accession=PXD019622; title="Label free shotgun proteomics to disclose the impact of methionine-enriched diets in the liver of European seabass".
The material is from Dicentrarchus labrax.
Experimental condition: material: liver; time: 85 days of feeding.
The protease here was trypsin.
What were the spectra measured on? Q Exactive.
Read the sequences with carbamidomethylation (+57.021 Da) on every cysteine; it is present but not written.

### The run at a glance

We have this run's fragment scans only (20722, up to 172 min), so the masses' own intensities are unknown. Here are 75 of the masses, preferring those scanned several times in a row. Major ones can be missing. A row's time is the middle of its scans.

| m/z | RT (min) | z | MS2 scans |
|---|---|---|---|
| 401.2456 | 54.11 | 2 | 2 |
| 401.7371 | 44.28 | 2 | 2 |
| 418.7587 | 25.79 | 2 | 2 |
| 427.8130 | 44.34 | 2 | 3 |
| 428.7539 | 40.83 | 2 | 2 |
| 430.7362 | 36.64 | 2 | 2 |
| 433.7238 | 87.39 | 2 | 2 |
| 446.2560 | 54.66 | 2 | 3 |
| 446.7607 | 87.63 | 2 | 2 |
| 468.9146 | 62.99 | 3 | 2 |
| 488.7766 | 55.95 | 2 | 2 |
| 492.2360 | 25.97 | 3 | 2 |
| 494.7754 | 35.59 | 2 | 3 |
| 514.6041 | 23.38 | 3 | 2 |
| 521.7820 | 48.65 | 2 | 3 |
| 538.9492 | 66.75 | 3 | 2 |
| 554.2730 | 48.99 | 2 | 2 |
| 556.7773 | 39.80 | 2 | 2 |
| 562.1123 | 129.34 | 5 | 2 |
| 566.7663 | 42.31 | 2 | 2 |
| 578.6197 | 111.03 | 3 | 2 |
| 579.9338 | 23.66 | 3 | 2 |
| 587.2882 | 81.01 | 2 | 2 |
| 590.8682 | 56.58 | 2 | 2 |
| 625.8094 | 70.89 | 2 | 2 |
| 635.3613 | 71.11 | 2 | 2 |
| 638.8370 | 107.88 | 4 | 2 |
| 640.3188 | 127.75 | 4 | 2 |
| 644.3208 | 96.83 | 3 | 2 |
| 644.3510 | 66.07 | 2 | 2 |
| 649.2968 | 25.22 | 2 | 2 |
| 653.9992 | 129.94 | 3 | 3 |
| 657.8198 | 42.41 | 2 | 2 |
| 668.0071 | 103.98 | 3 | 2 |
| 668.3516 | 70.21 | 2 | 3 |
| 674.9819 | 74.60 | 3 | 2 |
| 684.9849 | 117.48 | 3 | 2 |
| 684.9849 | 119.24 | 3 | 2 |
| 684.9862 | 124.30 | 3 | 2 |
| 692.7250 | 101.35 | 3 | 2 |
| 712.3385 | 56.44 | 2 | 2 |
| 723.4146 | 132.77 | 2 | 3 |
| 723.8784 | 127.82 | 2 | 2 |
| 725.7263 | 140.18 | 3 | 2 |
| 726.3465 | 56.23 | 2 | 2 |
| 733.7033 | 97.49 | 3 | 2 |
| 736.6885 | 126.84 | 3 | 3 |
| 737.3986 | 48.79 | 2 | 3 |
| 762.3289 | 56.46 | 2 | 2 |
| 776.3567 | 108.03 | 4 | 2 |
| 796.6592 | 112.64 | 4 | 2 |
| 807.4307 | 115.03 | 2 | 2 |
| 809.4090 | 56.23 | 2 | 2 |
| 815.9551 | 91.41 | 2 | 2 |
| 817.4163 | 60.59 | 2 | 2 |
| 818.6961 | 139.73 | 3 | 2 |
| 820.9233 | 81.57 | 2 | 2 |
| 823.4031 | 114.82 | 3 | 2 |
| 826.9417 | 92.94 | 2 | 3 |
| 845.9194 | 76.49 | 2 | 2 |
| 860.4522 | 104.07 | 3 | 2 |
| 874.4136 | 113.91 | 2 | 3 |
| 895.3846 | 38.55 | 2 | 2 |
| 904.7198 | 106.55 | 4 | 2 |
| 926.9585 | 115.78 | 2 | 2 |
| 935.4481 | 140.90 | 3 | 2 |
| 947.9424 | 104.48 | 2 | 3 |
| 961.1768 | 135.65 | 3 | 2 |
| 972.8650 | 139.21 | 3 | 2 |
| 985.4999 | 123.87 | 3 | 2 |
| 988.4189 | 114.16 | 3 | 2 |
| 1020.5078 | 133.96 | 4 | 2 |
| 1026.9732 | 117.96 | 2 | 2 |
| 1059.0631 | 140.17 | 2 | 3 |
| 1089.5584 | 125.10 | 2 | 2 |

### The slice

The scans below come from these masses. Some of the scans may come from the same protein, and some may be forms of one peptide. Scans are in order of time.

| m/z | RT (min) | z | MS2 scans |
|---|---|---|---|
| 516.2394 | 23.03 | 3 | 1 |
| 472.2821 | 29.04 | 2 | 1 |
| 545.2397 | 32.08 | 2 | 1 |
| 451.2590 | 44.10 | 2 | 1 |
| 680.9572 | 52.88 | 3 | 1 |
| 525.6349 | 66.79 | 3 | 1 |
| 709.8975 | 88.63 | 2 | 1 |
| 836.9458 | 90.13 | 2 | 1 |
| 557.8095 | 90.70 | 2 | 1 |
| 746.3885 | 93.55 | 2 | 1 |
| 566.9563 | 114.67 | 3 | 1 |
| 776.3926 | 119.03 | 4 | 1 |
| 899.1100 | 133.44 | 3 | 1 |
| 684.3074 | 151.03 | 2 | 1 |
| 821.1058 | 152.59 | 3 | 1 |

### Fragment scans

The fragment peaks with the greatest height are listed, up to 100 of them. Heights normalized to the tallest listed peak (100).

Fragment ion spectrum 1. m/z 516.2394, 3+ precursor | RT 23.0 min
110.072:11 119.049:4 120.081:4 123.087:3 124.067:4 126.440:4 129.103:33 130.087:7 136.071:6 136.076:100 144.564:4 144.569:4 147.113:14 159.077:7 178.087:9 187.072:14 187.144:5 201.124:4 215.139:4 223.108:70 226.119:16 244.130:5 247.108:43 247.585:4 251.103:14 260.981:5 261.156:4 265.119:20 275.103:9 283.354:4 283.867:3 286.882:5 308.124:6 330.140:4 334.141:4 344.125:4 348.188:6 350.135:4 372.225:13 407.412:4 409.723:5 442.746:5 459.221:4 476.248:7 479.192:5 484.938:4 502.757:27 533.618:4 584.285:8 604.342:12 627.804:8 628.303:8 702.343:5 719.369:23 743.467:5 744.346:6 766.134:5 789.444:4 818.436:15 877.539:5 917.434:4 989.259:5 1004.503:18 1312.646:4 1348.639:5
Top hit: EYSYGEVDKQSNK (confidence 99%)
Protein: long-chain-fatty-acid--CoA ligase (zgc:101540, A0A8C4EJM4)
Identified fragments: 147.113 [y_1]; 261.156 [y_2]; 348.188 [y_3]; 476.248 [y_4]; 604.342 [y_5]; 719.369 [y_6]; 818.436 [y_7]; 409.723 [y_7^2]; 1004.503 [y_9]; 502.757 [y_9^2]; 584.285 [y_10^2]; 627.804 [y_11^2]; 129.103 [y_1-18]; 130.087 [y_1-17]; 244.130 [y_2-17]; 459.221 [y_4-17]; 702.343 [y_6-17]; 275.103 [b_2-18]; 265.119 [a_2]; 159.077 [int. GE-28]; 187.072 [int. GE]; 223.108 [int. YS-28]; 251.103 [int. YS]; 308.124 [int. SYG]; 330.140 [int. QSN]; 350.135 [int. YGE]; 136.076 [imm Y]; 628.303 [y_11^2 13C]

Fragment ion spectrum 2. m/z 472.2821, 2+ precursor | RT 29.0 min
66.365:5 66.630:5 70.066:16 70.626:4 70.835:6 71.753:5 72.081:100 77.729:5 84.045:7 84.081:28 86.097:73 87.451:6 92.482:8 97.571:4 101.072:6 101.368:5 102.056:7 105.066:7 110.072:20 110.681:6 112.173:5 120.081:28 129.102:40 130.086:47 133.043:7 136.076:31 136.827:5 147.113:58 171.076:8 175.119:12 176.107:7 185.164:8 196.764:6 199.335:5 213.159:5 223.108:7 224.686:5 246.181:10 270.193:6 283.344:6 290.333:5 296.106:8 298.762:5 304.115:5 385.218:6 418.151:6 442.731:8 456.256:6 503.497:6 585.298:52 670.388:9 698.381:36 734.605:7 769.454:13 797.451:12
Top hit: RLDAELVK (confidence 99%)
Protein: Mevalonate kinase (mvk, A0A8C4IFH7)
Identified fragments: 147.113 [y_1]; 246.181 [y_2]; 270.193 [b_2]; 385.218 [b_3]; 456.256 [b_4]; 585.298 [b_5]; 698.381 [b_6]; 797.451 [b_7]; 129.102 [y_1-18]; 130.086 [y_1-17]; 670.388 [a_6]; 769.454 [a_7]; 185.164 [int. LV-28]; 213.159 [int. LV]; 72.081 [imm V]; 84.045 [imm E-18]; 84.081 [imm K-17]; 86.097 [imm L/I]; 102.056 [imm E]

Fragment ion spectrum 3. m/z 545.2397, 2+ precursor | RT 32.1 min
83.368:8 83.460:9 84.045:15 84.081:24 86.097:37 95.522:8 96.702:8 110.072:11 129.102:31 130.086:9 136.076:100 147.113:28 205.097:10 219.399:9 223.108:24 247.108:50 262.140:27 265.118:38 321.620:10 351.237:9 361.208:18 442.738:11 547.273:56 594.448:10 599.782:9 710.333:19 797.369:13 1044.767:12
Against scan 1, this peptide measures about 457.23 Da lighter. Shared peaks include that scan's y_1. Moved by the same mass: that scan's y_6 to 262.140 (y_2 here), y_7 to 361.208 (y_3 here), y_9 to 547.273 (y_5 here).
Top hit: EYSYGEVDK (confidence 99%)
Protein: long-chain-fatty-acid--CoA ligase (zgc:101540, A0A8C4EJM4)
Identified fragments: 147.113 [y_1]; 262.140 [y_2]; 361.208 [y_3]; 547.273 [y_5]; 710.333 [y_6]; 797.369 [y_7]; 129.102 [y_1-18]; 130.086 [y_1-17]; 265.118 [a_2]; 84.045 [imm E-18]; 84.081 [imm K-17]; 136.076 [imm Y]

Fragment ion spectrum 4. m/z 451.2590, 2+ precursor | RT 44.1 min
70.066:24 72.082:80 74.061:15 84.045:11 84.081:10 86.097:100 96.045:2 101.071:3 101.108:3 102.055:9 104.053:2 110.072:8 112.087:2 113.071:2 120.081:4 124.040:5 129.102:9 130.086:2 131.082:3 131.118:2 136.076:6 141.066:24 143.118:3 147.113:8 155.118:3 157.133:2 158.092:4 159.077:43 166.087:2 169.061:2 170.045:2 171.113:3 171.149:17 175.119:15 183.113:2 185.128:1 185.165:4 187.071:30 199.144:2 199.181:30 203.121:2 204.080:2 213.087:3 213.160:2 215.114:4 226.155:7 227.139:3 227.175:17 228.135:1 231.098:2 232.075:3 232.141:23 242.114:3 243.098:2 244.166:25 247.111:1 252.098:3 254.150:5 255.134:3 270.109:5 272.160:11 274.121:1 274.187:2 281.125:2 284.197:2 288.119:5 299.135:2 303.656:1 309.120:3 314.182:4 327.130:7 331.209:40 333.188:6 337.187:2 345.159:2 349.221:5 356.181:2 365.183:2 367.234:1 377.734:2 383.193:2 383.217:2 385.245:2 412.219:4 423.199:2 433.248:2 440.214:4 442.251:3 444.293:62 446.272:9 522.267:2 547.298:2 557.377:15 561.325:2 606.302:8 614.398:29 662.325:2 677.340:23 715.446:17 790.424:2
Top hit: GETGLLVGR (confidence 99%)
Protein: long-chain-fatty-acid--CoA ligase (zgc:101540, A0A8C4EJM4)
Identified fragments: 175.119 [y_1]; 232.141 [y_2]; 331.209 [y_3]; 444.293 [y_4]; 557.377 [y_5]; 614.398 [y_6]; 715.446 [y_7]; 187.071 [b_2]; 288.119 [b_3]; 158.092 [y_1-17]; 215.114 [y_2-17]; 314.182 [y_3-17]; 349.221 [y_7-18^2]; 169.061 [b_2-18]; 270.109 [b_3-18]; 327.130 [b_4-18]; 440.214 [b_5-18]; 159.077 [a_2]; 442.251 [precursor-18^2]; 143.118 [int. GL-28]; 171.113 [int. GL]; 185.165 [int. LV-28]; 199.181 [int. LL-28]; 213.087 [int. ET-18]; 213.160 [int. LV]; 227.175 [int. LL]; 231.098 [int. ET]; 254.150 [int. TGL-18]; 272.160 [int. TGL]; 284.197 [int. GLL]; 385.245 [int. TGLL]; 72.082 [imm V]; 74.061 [imm T]; 84.045 [imm E-18]; 86.097 [imm L/I]; 102.055 [imm E]; 112.087 [imm R-17]

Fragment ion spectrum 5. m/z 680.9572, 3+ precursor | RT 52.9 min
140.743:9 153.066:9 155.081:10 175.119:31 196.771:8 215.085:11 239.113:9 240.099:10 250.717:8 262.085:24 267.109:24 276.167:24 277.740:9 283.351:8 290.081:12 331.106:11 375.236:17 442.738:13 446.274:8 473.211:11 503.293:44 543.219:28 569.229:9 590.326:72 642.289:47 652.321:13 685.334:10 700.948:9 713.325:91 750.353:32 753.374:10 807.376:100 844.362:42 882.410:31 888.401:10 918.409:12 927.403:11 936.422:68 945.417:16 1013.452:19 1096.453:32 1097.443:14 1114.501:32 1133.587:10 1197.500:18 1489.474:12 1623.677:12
Top hit: HEFEVAMTCEGCSGAVTR (confidence 99%)
Protein: Copper transport protein ATOX1 (A0A8C4NPK0)
Identified fragments: 175.119 [y_1]; 276.167 [y_2]; 375.236 [y_3]; 446.274 [y_4]; 503.293 [y_5]; 590.326 [y_6]; 750.353 [y_7]; 807.376 [y_8]; 936.422 [y_9]; 1096.453 [y_10]; 1197.500 [y_11]; 267.109 [b_2]; 543.219 [b_4]; 642.289 [b_5]; 713.325 [b_6]; 844.362 [b_7]; 945.417 [b_8]; 473.211 [b_8^2]; 918.409 [y_9-18]; 927.403 [b_8-18]; 239.113 [a_2]; 685.334 [a_6]; 262.085 [int. TC]; 290.081 [int. CE]

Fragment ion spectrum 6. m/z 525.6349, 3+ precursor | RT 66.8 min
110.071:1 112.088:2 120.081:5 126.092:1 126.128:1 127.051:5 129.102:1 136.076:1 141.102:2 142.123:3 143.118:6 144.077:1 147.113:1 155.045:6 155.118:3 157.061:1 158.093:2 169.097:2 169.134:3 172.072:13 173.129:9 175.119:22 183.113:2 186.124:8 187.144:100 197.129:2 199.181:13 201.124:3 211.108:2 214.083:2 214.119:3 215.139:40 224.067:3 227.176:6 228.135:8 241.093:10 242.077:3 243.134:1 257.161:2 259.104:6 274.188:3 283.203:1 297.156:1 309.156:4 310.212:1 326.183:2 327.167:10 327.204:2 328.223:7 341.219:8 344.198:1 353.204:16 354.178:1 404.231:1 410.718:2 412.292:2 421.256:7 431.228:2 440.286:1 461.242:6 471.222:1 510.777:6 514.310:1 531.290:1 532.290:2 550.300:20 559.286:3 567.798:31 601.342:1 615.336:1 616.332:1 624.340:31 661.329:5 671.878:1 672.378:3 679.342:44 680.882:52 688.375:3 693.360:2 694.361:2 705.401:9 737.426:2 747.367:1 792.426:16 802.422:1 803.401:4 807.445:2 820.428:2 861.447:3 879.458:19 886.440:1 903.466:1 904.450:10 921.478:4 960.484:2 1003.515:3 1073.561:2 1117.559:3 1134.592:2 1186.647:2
Top hit: TLLLNVTDSSSIRR (confidence 99%)
Protein: Retinol dehydrogenase 1 (rdh1, A0A8C4IL34)
Identified fragments: 175.119 [y_1]; 705.401 [y_6]; 353.204 [y_6^2]; 820.428 [y_7]; 410.718 [y_7^2]; 921.478 [y_8]; 461.242 [y_8^2]; 510.777 [y_9^2]; 1134.592 [y_10]; 567.798 [y_10^2]; 624.340 [y_11^2]; 680.882 [y_12^2]; 737.426 [y_13^2]; 215.139 [b_2]; 328.223 [b_3]; 158.093 [y_1-17]; 514.310 [y_4-17]; 601.342 [y_5-17]; 688.375 [y_6-17]; 344.198 [y_6-18^2]; 802.422 [y_7-18]; 803.401 [y_7-17]; 903.466 [y_8-18]; 904.450 [y_8-17]; 1003.515 [y_9-17]; 1117.559 [y_10-17]; 559.286 [y_10-17^2]; 615.336 [y_11-18^2]; 671.878 [y_12-18^2]; 197.129 [b_2-18]; 310.212 [b_3-18]; 187.144 [a_2]; 173.129 [int. VT-28]; 183.113 [int. VT-18]; 186.124 [int. NV-28]; 199.181 [int. LL-28]; 201.124 [int. VT]; 214.119 [int. NV]; 227.176 [int. LL]; 228.135 [int. LN]; 327.204 [int. LNV]; 341.219 [int. LLN]; 440.286 [int. LLNV]; 112.088 [imm R-17]

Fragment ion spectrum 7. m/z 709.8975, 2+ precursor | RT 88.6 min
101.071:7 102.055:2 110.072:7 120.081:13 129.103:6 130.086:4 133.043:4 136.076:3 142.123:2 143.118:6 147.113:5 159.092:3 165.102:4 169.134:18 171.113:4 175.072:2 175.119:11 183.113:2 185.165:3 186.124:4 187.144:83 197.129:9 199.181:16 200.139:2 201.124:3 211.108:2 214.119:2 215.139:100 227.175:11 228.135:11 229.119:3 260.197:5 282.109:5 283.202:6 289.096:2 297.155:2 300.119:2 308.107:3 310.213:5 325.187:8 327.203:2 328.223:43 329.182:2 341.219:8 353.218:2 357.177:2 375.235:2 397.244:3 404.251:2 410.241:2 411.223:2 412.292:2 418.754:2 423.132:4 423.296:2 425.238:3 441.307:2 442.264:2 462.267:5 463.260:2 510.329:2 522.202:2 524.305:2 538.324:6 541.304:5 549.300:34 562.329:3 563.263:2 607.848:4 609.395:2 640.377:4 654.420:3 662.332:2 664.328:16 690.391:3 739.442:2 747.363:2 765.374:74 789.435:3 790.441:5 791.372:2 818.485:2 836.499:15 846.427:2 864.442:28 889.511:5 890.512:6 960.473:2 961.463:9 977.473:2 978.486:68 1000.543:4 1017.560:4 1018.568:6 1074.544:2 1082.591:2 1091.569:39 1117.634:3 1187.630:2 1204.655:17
Compared with scan 6, this peptide measures about 156.10 Da lighter. Recurring here: that scan's b_2, b_3 and y_1. Moved by the same mass: that scan's y_6 to 549.300 (y_5 here), y_7 to 664.328 (y_6 here), y_8 to 765.374 (y_7 here), y_10 to 978.486 (y_9 here).
Top hit: TLLLNVTDSSSIR (confidence 99%)
Protein: Retinol dehydrogenase 1 (rdh1, A0A8C4IL34)
Identified fragments: 175.119 [y_1]; 375.235 [y_3]; 462.267 [y_4]; 549.300 [y_5]; 664.328 [y_6]; 765.374 [y_7]; 864.442 [y_8]; 978.486 [y_9]; 1091.569 [y_10]; 1204.655 [y_11]; 215.139 [b_2]; 328.223 [b_3]; 441.307 [b_4]; 654.420 [b_6]; 747.363 [y_7-18]; 846.427 [y_8-18]; 960.473 [y_9-18]; 961.463 [y_9-17]; 1074.544 [y_10-17]; 1187.630 [y_11-17]; 197.129 [b_2-18]; 310.213 [b_3-18]; 423.296 [b_4-18]; 538.324 [b_5-17]; 187.144 [a_2]; 175.072 [int. SS]; 183.113 [int. VT-18]; 186.124 [int. NV-28]; 199.181 [int. LL-28]; 200.139 [int. LN-28]; 201.124 [int. VT]; 214.119 [int. NV]; 227.175 [int. LL]; 228.135 [int. LN]; 327.203 [int. LNV]; 341.219 [int. LLN]

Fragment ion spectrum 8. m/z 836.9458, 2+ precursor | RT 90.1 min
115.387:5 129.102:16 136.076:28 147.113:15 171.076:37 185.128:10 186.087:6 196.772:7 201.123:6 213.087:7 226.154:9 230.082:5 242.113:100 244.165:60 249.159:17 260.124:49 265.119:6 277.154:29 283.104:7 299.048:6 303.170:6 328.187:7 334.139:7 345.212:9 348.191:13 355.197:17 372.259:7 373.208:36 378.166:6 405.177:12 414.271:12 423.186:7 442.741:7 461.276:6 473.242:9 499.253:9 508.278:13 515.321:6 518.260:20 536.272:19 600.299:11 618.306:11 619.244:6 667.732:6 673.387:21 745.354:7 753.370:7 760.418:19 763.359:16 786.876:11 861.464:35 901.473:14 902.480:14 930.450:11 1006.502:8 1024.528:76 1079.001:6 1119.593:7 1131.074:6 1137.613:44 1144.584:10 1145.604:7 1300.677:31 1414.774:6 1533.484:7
Top hit: STALYIYTSGTTGLPK (confidence 99%)
Protein: long-chain-fatty-acid--CoA ligase (zgc:101540, A0A8C4EJM4)
Identified fragments: 147.113 [y_1]; 244.165 [y_2]; 414.271 [y_4]; 515.321 [y_5]; 673.387 [y_7]; 760.418 [y_8]; 861.464 [y_9]; 1024.528 [y_10]; 1137.613 [y_11]; 1300.677 [y_12]; 260.124 [b_3]; 373.208 [b_4]; 536.272 [b_5]; 129.102 [y_1-18]; 226.154 [y_2-18]; 1119.593 [y_11-18]; 171.076 [b_2-18]; 242.113 [b_3-18]; 355.197 [b_4-18]; 518.260 [b_5-18]; 345.212 [a_4]; 508.278 [a_5]; 185.128 [int. AL]; 249.159 [int. LY-28]; 265.119 [int. YT]; 277.154 [int. LY]; 348.191 [int. ALY]; 461.276 [int. ALYI]; 136.076 [imm Y]

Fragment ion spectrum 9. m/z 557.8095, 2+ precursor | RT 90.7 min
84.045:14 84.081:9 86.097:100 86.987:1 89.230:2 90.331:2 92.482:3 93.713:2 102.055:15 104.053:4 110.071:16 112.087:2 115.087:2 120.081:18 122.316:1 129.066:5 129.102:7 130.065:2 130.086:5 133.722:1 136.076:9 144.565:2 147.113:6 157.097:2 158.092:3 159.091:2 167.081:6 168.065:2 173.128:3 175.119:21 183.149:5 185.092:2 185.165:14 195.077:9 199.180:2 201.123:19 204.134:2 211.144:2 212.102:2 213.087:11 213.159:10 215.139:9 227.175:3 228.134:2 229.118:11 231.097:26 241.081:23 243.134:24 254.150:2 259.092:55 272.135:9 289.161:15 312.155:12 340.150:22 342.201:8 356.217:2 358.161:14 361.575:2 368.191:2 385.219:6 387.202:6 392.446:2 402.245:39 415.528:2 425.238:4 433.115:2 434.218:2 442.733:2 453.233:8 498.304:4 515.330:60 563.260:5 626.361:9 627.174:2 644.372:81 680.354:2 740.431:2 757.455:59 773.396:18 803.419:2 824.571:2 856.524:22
Top hit: EEVLEILNR (confidence 99%)
Protein: Mevalonate kinase (mvk, A0A8C4IFH7)
Identified fragments: 175.119 [y_1]; 289.161 [y_2]; 402.245 [y_3]; 515.330 [y_4]; 644.372 [y_5]; 757.455 [y_6]; 856.524 [y_7]; 259.092 [b_2]; 358.161 [b_3]; 158.092 [y_1-17]; 272.135 [y_2-17]; 385.219 [y_3-17]; 498.304 [y_4-17]; 626.361 [y_5-18]; 740.431 [y_6-17]; 241.081 [b_2-18]; 340.150 [b_3-18]; 453.233 [b_4-18]; 102.055 [a_1]; 231.097 [a_2]; 185.165 [int. VL-28]; 199.180 [int. IL-28]; 201.123 [int. EV-28]; 213.159 [int. VL]; 215.139 [int. LE-28]; 227.175 [int. IL]; 228.134 [int. LN]; 229.118 [int. EV]; 243.134 [int. LE]; 342.201 [int. EVL]; 356.217 [int. LEI]; 84.045 [imm E-18]; 86.097 [imm L/I]; 112.087 [imm R-17]

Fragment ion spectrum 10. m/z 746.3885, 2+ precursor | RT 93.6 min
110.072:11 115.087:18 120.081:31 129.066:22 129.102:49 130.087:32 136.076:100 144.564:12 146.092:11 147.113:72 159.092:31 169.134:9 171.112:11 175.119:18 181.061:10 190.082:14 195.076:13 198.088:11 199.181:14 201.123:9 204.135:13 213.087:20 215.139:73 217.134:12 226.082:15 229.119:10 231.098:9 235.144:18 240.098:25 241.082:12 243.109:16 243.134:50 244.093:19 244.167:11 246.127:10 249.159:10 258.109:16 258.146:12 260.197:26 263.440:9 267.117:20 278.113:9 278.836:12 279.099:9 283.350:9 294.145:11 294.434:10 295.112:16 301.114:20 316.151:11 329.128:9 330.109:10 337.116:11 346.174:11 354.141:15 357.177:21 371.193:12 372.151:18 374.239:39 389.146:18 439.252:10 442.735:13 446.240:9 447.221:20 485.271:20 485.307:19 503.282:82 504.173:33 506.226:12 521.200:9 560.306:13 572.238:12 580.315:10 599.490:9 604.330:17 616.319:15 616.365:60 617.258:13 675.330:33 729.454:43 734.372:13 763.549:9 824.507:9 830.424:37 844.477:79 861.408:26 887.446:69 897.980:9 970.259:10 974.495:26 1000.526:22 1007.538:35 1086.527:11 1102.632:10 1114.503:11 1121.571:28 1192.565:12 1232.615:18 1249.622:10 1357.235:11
Top hit: LEQNYDLIENLK (confidence 99%)
Protein: Serpin peptidase inhibitor, clade D (heparin cofactor), member 1 (serpind1, A0A8C4F9N2)
Identified fragments: 147.113 [y_1]; 260.197 [y_2]; 374.239 [y_3]; 503.282 [y_4]; 616.365 [y_5]; 729.454 [y_6]; 844.477 [y_7]; 1007.538 [y_8]; 1121.571 [y_9]; 243.134 [b_2]; 371.193 [b_3]; 129.102 [y_1-18]; 130.087 [y_1-17]; 485.271 [y_4-18]; 1232.615 [y_10-17]; 616.319 [y_10-18^2]; 215.139 [a_2]; 354.141 [int. EQN-18]; 357.177 [int. IEN]; 372.151 [int. EQN]; 506.226 [int. NYDL]; 521.200 [int. QNYD]; 136.076 [imm Y]

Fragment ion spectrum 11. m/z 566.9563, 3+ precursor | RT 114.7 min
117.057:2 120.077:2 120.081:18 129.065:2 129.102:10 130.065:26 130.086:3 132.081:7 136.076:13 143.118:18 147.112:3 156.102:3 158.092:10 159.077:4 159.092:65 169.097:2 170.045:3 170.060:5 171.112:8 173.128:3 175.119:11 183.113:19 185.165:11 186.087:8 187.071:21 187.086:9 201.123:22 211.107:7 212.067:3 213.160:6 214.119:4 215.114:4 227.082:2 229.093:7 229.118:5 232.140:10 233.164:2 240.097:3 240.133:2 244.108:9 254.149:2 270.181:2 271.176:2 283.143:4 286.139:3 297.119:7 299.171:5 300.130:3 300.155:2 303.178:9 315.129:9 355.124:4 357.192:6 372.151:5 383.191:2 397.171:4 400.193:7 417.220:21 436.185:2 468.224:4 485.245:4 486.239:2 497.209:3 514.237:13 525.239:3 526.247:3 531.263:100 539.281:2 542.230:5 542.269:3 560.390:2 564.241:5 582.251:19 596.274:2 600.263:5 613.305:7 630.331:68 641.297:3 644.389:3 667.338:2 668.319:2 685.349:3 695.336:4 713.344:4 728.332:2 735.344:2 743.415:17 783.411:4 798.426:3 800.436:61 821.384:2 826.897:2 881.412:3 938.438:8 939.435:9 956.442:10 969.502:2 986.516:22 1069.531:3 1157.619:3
Top hit: EVGEQGLWGLVNNAGR (confidence 99%)
Protein: Retinol dehydrogenase 1 (rdh1, A0A8C4IL34)
Identified fragments: 175.119 [y_1]; 232.140 [y_2]; 303.178 [y_3]; 417.220 [y_4]; 531.263 [y_5]; 630.331 [y_6]; 743.415 [y_7]; 800.436 [y_8]; 986.516 [y_9]; 229.118 [b_2]; 286.139 [b_3]; 600.263 [b_6]; 713.344 [b_7]; 956.442 [b_9]; 1069.531 [b_10]; 158.092 [y_1-17]; 215.114 [y_2-17]; 400.193 [y_4-17]; 514.237 [y_5-17]; 613.305 [y_6-17]; 783.411 [y_8-17]; 485.245 [y_9-17^2]; 211.107 [b_2-18]; 397.171 [b_4-18]; 582.251 [b_6-18]; 695.336 [b_7-18]; 881.412 [b_8-18]; 938.438 [b_9-18]; 201.123 [a_2]; 685.349 [a_7]; 129.065 [int. AG]; 143.118 [int. GL-28]; 159.077 [int. GE-28]; 171.112 [int. GL]; 185.165 [int. LV-28]; 186.087 [int. QG]; 187.071 [int. GE]; 213.160 [int. LV]; 214.119 [int. VN]; 229.093 [int. NN]; 244.108 [int. WG]; 270.181 [int. GLV]; 297.119 [int. GEQ-18]; 299.171 [int. QGL]; 300.130 [int. NNA]; 315.129 [int. GEQ]; 357.192 [int. GLW]; 372.151 [int. GEQG]; 159.092 [imm W]; 939.435 [b_9-18 13C]

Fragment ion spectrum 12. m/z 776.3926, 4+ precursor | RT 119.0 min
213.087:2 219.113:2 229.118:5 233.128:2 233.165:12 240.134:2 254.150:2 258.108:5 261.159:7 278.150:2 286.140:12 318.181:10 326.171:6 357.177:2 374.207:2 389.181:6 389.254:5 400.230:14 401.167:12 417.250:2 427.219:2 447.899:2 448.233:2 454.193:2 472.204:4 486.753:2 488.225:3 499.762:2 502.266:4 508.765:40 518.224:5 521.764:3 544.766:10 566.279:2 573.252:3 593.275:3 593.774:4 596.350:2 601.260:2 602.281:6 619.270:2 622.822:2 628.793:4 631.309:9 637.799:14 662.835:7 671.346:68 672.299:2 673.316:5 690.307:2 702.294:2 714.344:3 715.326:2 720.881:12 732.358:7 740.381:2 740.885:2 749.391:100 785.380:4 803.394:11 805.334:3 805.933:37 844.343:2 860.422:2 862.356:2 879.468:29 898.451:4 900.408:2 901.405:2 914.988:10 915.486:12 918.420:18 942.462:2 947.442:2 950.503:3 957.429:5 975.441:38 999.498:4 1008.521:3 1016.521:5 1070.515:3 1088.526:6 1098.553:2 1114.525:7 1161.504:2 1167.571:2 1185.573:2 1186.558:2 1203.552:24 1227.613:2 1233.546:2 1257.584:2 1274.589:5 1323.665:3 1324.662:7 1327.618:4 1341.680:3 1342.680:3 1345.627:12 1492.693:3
Top hit: IDPSLGMIDAIKENLPHSRDYM(ox)SVQTR (confidence 40%)
Protein: Carnitine O-palmitoyltransferase 1, muscle isoform (cpt1b, A0A8C4HNA0), if the peptide is right
Identified fragments: 900.408 [y_7]; 1492.693 [y_12]; 803.394 [y_13^2]; 860.422 [y_14^2]; 229.118 [b_2]; 326.171 [b_3]; 714.344 [b_7]; 942.462 [b_9]; 749.391 [b_14^2]; 805.933 [b_15^2]; 740.381 [b_14-18^2]; 740.885 [b_14-17^2]; 357.177 [int. ENL]; 593.275 [int. PHSRD]; 901.405 [y_7 13C]

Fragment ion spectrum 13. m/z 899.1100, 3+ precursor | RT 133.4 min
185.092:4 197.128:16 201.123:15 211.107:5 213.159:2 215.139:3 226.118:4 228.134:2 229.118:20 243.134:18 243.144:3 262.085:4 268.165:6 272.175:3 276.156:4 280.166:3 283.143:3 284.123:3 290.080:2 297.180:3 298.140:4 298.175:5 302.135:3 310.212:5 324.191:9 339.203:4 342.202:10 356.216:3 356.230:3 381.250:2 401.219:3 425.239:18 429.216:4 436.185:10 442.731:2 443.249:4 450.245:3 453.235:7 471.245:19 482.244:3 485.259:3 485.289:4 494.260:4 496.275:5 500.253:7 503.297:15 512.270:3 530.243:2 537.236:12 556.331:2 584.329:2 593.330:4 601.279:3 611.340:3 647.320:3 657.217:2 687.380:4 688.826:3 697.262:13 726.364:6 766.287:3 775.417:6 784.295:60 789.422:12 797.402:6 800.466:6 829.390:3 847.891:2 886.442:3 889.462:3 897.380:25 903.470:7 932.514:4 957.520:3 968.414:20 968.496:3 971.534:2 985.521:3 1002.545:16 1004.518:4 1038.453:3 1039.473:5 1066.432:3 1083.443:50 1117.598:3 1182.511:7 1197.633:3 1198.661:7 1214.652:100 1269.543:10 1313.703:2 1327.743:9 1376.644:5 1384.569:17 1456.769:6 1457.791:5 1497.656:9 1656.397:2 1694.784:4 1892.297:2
Top hit: INKFPSIMAPVLDSVDAISCTCEK (confidence 99%)
Protein: Mevalonate kinase (mvk, A0A8C4IFH7)
Identified fragments: 276.156 [y_2]; 436.185 [y_3]; 537.236 [y_4]; 697.262 [y_5]; 784.295 [y_6]; 897.380 [y_7]; 968.414 [y_8]; 1083.443 [y_9]; 1182.511 [y_10]; 1269.543 [y_11]; 1384.569 [y_12]; 1497.656 [y_13]; 228.134 [b_2]; 356.230 [b_3]; 503.297 [b_4]; 687.380 [b_6]; 800.466 [b_7]; 1002.545 [b_9]; 1198.661 [b_11]; 766.287 [y_6-18]; 1039.473 [y_19-18^2]; 211.107 [b_2-17]; 339.203 [b_3-17]; 485.289 [b_4-18]; 243.144 [b_4-18^2]; 985.521 [b_9-17]; 185.092 [int. PS]; 197.128 [int. PV]; 201.123 [int. SI]; 213.159 [int. VL]; 262.085 [int. CT]; 268.165 [int. APV]; 280.166 [int. PSI-18]; 284.123 [int. DSV-18]; 290.080 [int. CE]; 298.175 [int. PSI]; 302.135 [int. DSV]; 310.212 [int. PVL]; 381.250 [int. APVL]; 425.239 [int. PVLD]; 429.216 [int. PSIM]; 500.253 [int. PSIMA]; 512.270 [int. PVLDS]; 611.340 [int. PVLDSV]
Likely also present: EVIELPLTNPELFQR/2 at m/z 899.49, with 229.118 [b_2]; 342.202 [b_3]; 450.245 [y_3]; 471.245 [b_4]; 584.329 [b_5]; 789.422 [y_6]; 903.470 [y_7]; 1004.518 [y_8]; 1117.598 [y_9]; 1214.652 [y_10]; 1327.743 [y_11]; 1456.769 [y_12]

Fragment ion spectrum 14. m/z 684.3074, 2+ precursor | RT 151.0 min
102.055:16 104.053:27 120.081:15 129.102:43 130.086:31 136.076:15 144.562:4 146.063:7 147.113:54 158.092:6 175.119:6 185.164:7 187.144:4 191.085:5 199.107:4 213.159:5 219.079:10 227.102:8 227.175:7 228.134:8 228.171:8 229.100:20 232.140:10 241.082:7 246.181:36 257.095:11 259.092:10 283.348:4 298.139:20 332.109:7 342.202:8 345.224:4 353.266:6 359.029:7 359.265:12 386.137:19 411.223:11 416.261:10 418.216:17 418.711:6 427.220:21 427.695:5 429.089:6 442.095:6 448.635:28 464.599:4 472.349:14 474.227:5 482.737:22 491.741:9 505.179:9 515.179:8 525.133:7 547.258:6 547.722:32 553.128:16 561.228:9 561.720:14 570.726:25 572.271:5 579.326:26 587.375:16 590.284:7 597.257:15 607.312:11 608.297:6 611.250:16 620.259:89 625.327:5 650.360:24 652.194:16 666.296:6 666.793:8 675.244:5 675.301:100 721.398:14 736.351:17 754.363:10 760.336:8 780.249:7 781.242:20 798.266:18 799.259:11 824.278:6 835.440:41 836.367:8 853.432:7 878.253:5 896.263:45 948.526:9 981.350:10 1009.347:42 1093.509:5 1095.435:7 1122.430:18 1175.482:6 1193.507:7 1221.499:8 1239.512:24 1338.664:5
Top hit: unknown

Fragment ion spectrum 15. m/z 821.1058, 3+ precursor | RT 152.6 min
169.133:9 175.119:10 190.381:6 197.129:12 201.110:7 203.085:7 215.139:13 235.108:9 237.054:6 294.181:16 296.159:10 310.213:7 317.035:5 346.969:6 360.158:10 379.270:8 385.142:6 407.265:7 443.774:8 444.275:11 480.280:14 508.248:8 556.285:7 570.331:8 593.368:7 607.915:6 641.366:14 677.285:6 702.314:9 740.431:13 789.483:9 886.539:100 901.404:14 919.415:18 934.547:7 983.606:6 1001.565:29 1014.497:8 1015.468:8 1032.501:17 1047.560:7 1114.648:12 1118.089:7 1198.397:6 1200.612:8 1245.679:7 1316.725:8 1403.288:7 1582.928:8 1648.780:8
Top hit: ELAGSFENAILAMLDPPVIYAVK (confidence 90%)
Protein: Annexin (anxa13, A0A8P4GHC2)
Identified fragments: 480.280 [y_4]; 593.368 [y_5]; 789.483 [y_7]; 886.539 [y_8]; 443.774 [y_8^2]; 1001.565 [y_9]; 1114.648 [y_10]; 1245.679 [y_11]; 1316.725 [y_12]; 919.415 [b_9]; 1032.501 [b_10]; 296.159 [b_3-18]; 901.404 [b_9-18]; 1014.497 [b_10-18]; 1015.468 [b_10-17]; 215.139 [a_2]; 169.133 [int. PV-28]; 197.129 [int. PV]; 203.085 [int. AM]; 235.108 [int. SF]; 294.181 [int. PPV]; 310.213 [int. PVI]; 360.158 [int. MLD]; 407.265 [int. PPVI]; 570.331 [int. PPVIY]; 641.366 [int. PPVIYA]

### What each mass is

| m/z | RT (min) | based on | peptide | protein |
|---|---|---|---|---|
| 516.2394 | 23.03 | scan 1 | EYSYGEVDKQSNK | long-chain-fatty-acid--CoA ligase (A0A8C4EJM4) |
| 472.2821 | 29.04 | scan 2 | RLDAELVK | mvk |
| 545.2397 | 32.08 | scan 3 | EYSYGEVDK | long-chain-fatty-acid--CoA ligase (A0A8C4EJM4) |
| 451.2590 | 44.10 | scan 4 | GETGLLVGR | long-chain-fatty-acid--CoA ligase (A0A8C4EJM4) |
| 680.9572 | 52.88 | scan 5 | HEFEVAMTCEGCSGAVTR | Copper transport protein ATOX1 (A0A8C4NPK0) |
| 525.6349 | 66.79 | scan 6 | TLLLNVTDSSSIRR | rdh1 |
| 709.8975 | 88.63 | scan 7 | TLLLNVTDSSSIR | rdh1 |
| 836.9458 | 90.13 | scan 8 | STALYIYTSGTTGLPK | long-chain-fatty-acid--CoA ligase (A0A8C4EJM4) |
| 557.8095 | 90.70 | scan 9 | EEVLEILNR | mvk |
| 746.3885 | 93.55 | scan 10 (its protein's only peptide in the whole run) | LEQNYDLIENLK | serpind1 (rests on one peptide) |
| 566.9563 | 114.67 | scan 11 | EVGEQGLWGLVNNAGR | rdh1 |
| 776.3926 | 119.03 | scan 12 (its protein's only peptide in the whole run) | IDPSLGMIDAIKENLPHSRDYM(ox)SVQTR (only a guess) | cpt1b, if the peptide is right (rests on one peptide) |
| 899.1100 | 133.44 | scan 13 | INKFPSIMAPVLDSVDAISCTCEK | mvk |
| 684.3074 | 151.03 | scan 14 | unknown | - |
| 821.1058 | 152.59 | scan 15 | ELAGSFENAILAMLDPPVIYAVK | anxa13 |

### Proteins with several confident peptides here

- Scans 1, 3, 4 and 8: 4 peptides of long-chain-fatty-acid--CoA ligase (zgc:101540, A0A8C4EJM4). These scans cover residues 88-100, 228-243 and 430-438 of its 630 residues.
- Scans 2, 9 and 13: 3 peptides of Mevalonate kinase (mvk, A0A8C4IFH7). These scans cover residues 80-87, 251-274 and 385-393 of its 394 residues.
- Scans 6, 7 and 11: 3 peptides of Retinol dehydrogenase 1 (rdh1, A0A8C4IL34). These scans cover residues 129-142 and 150-165 of its 363 residues.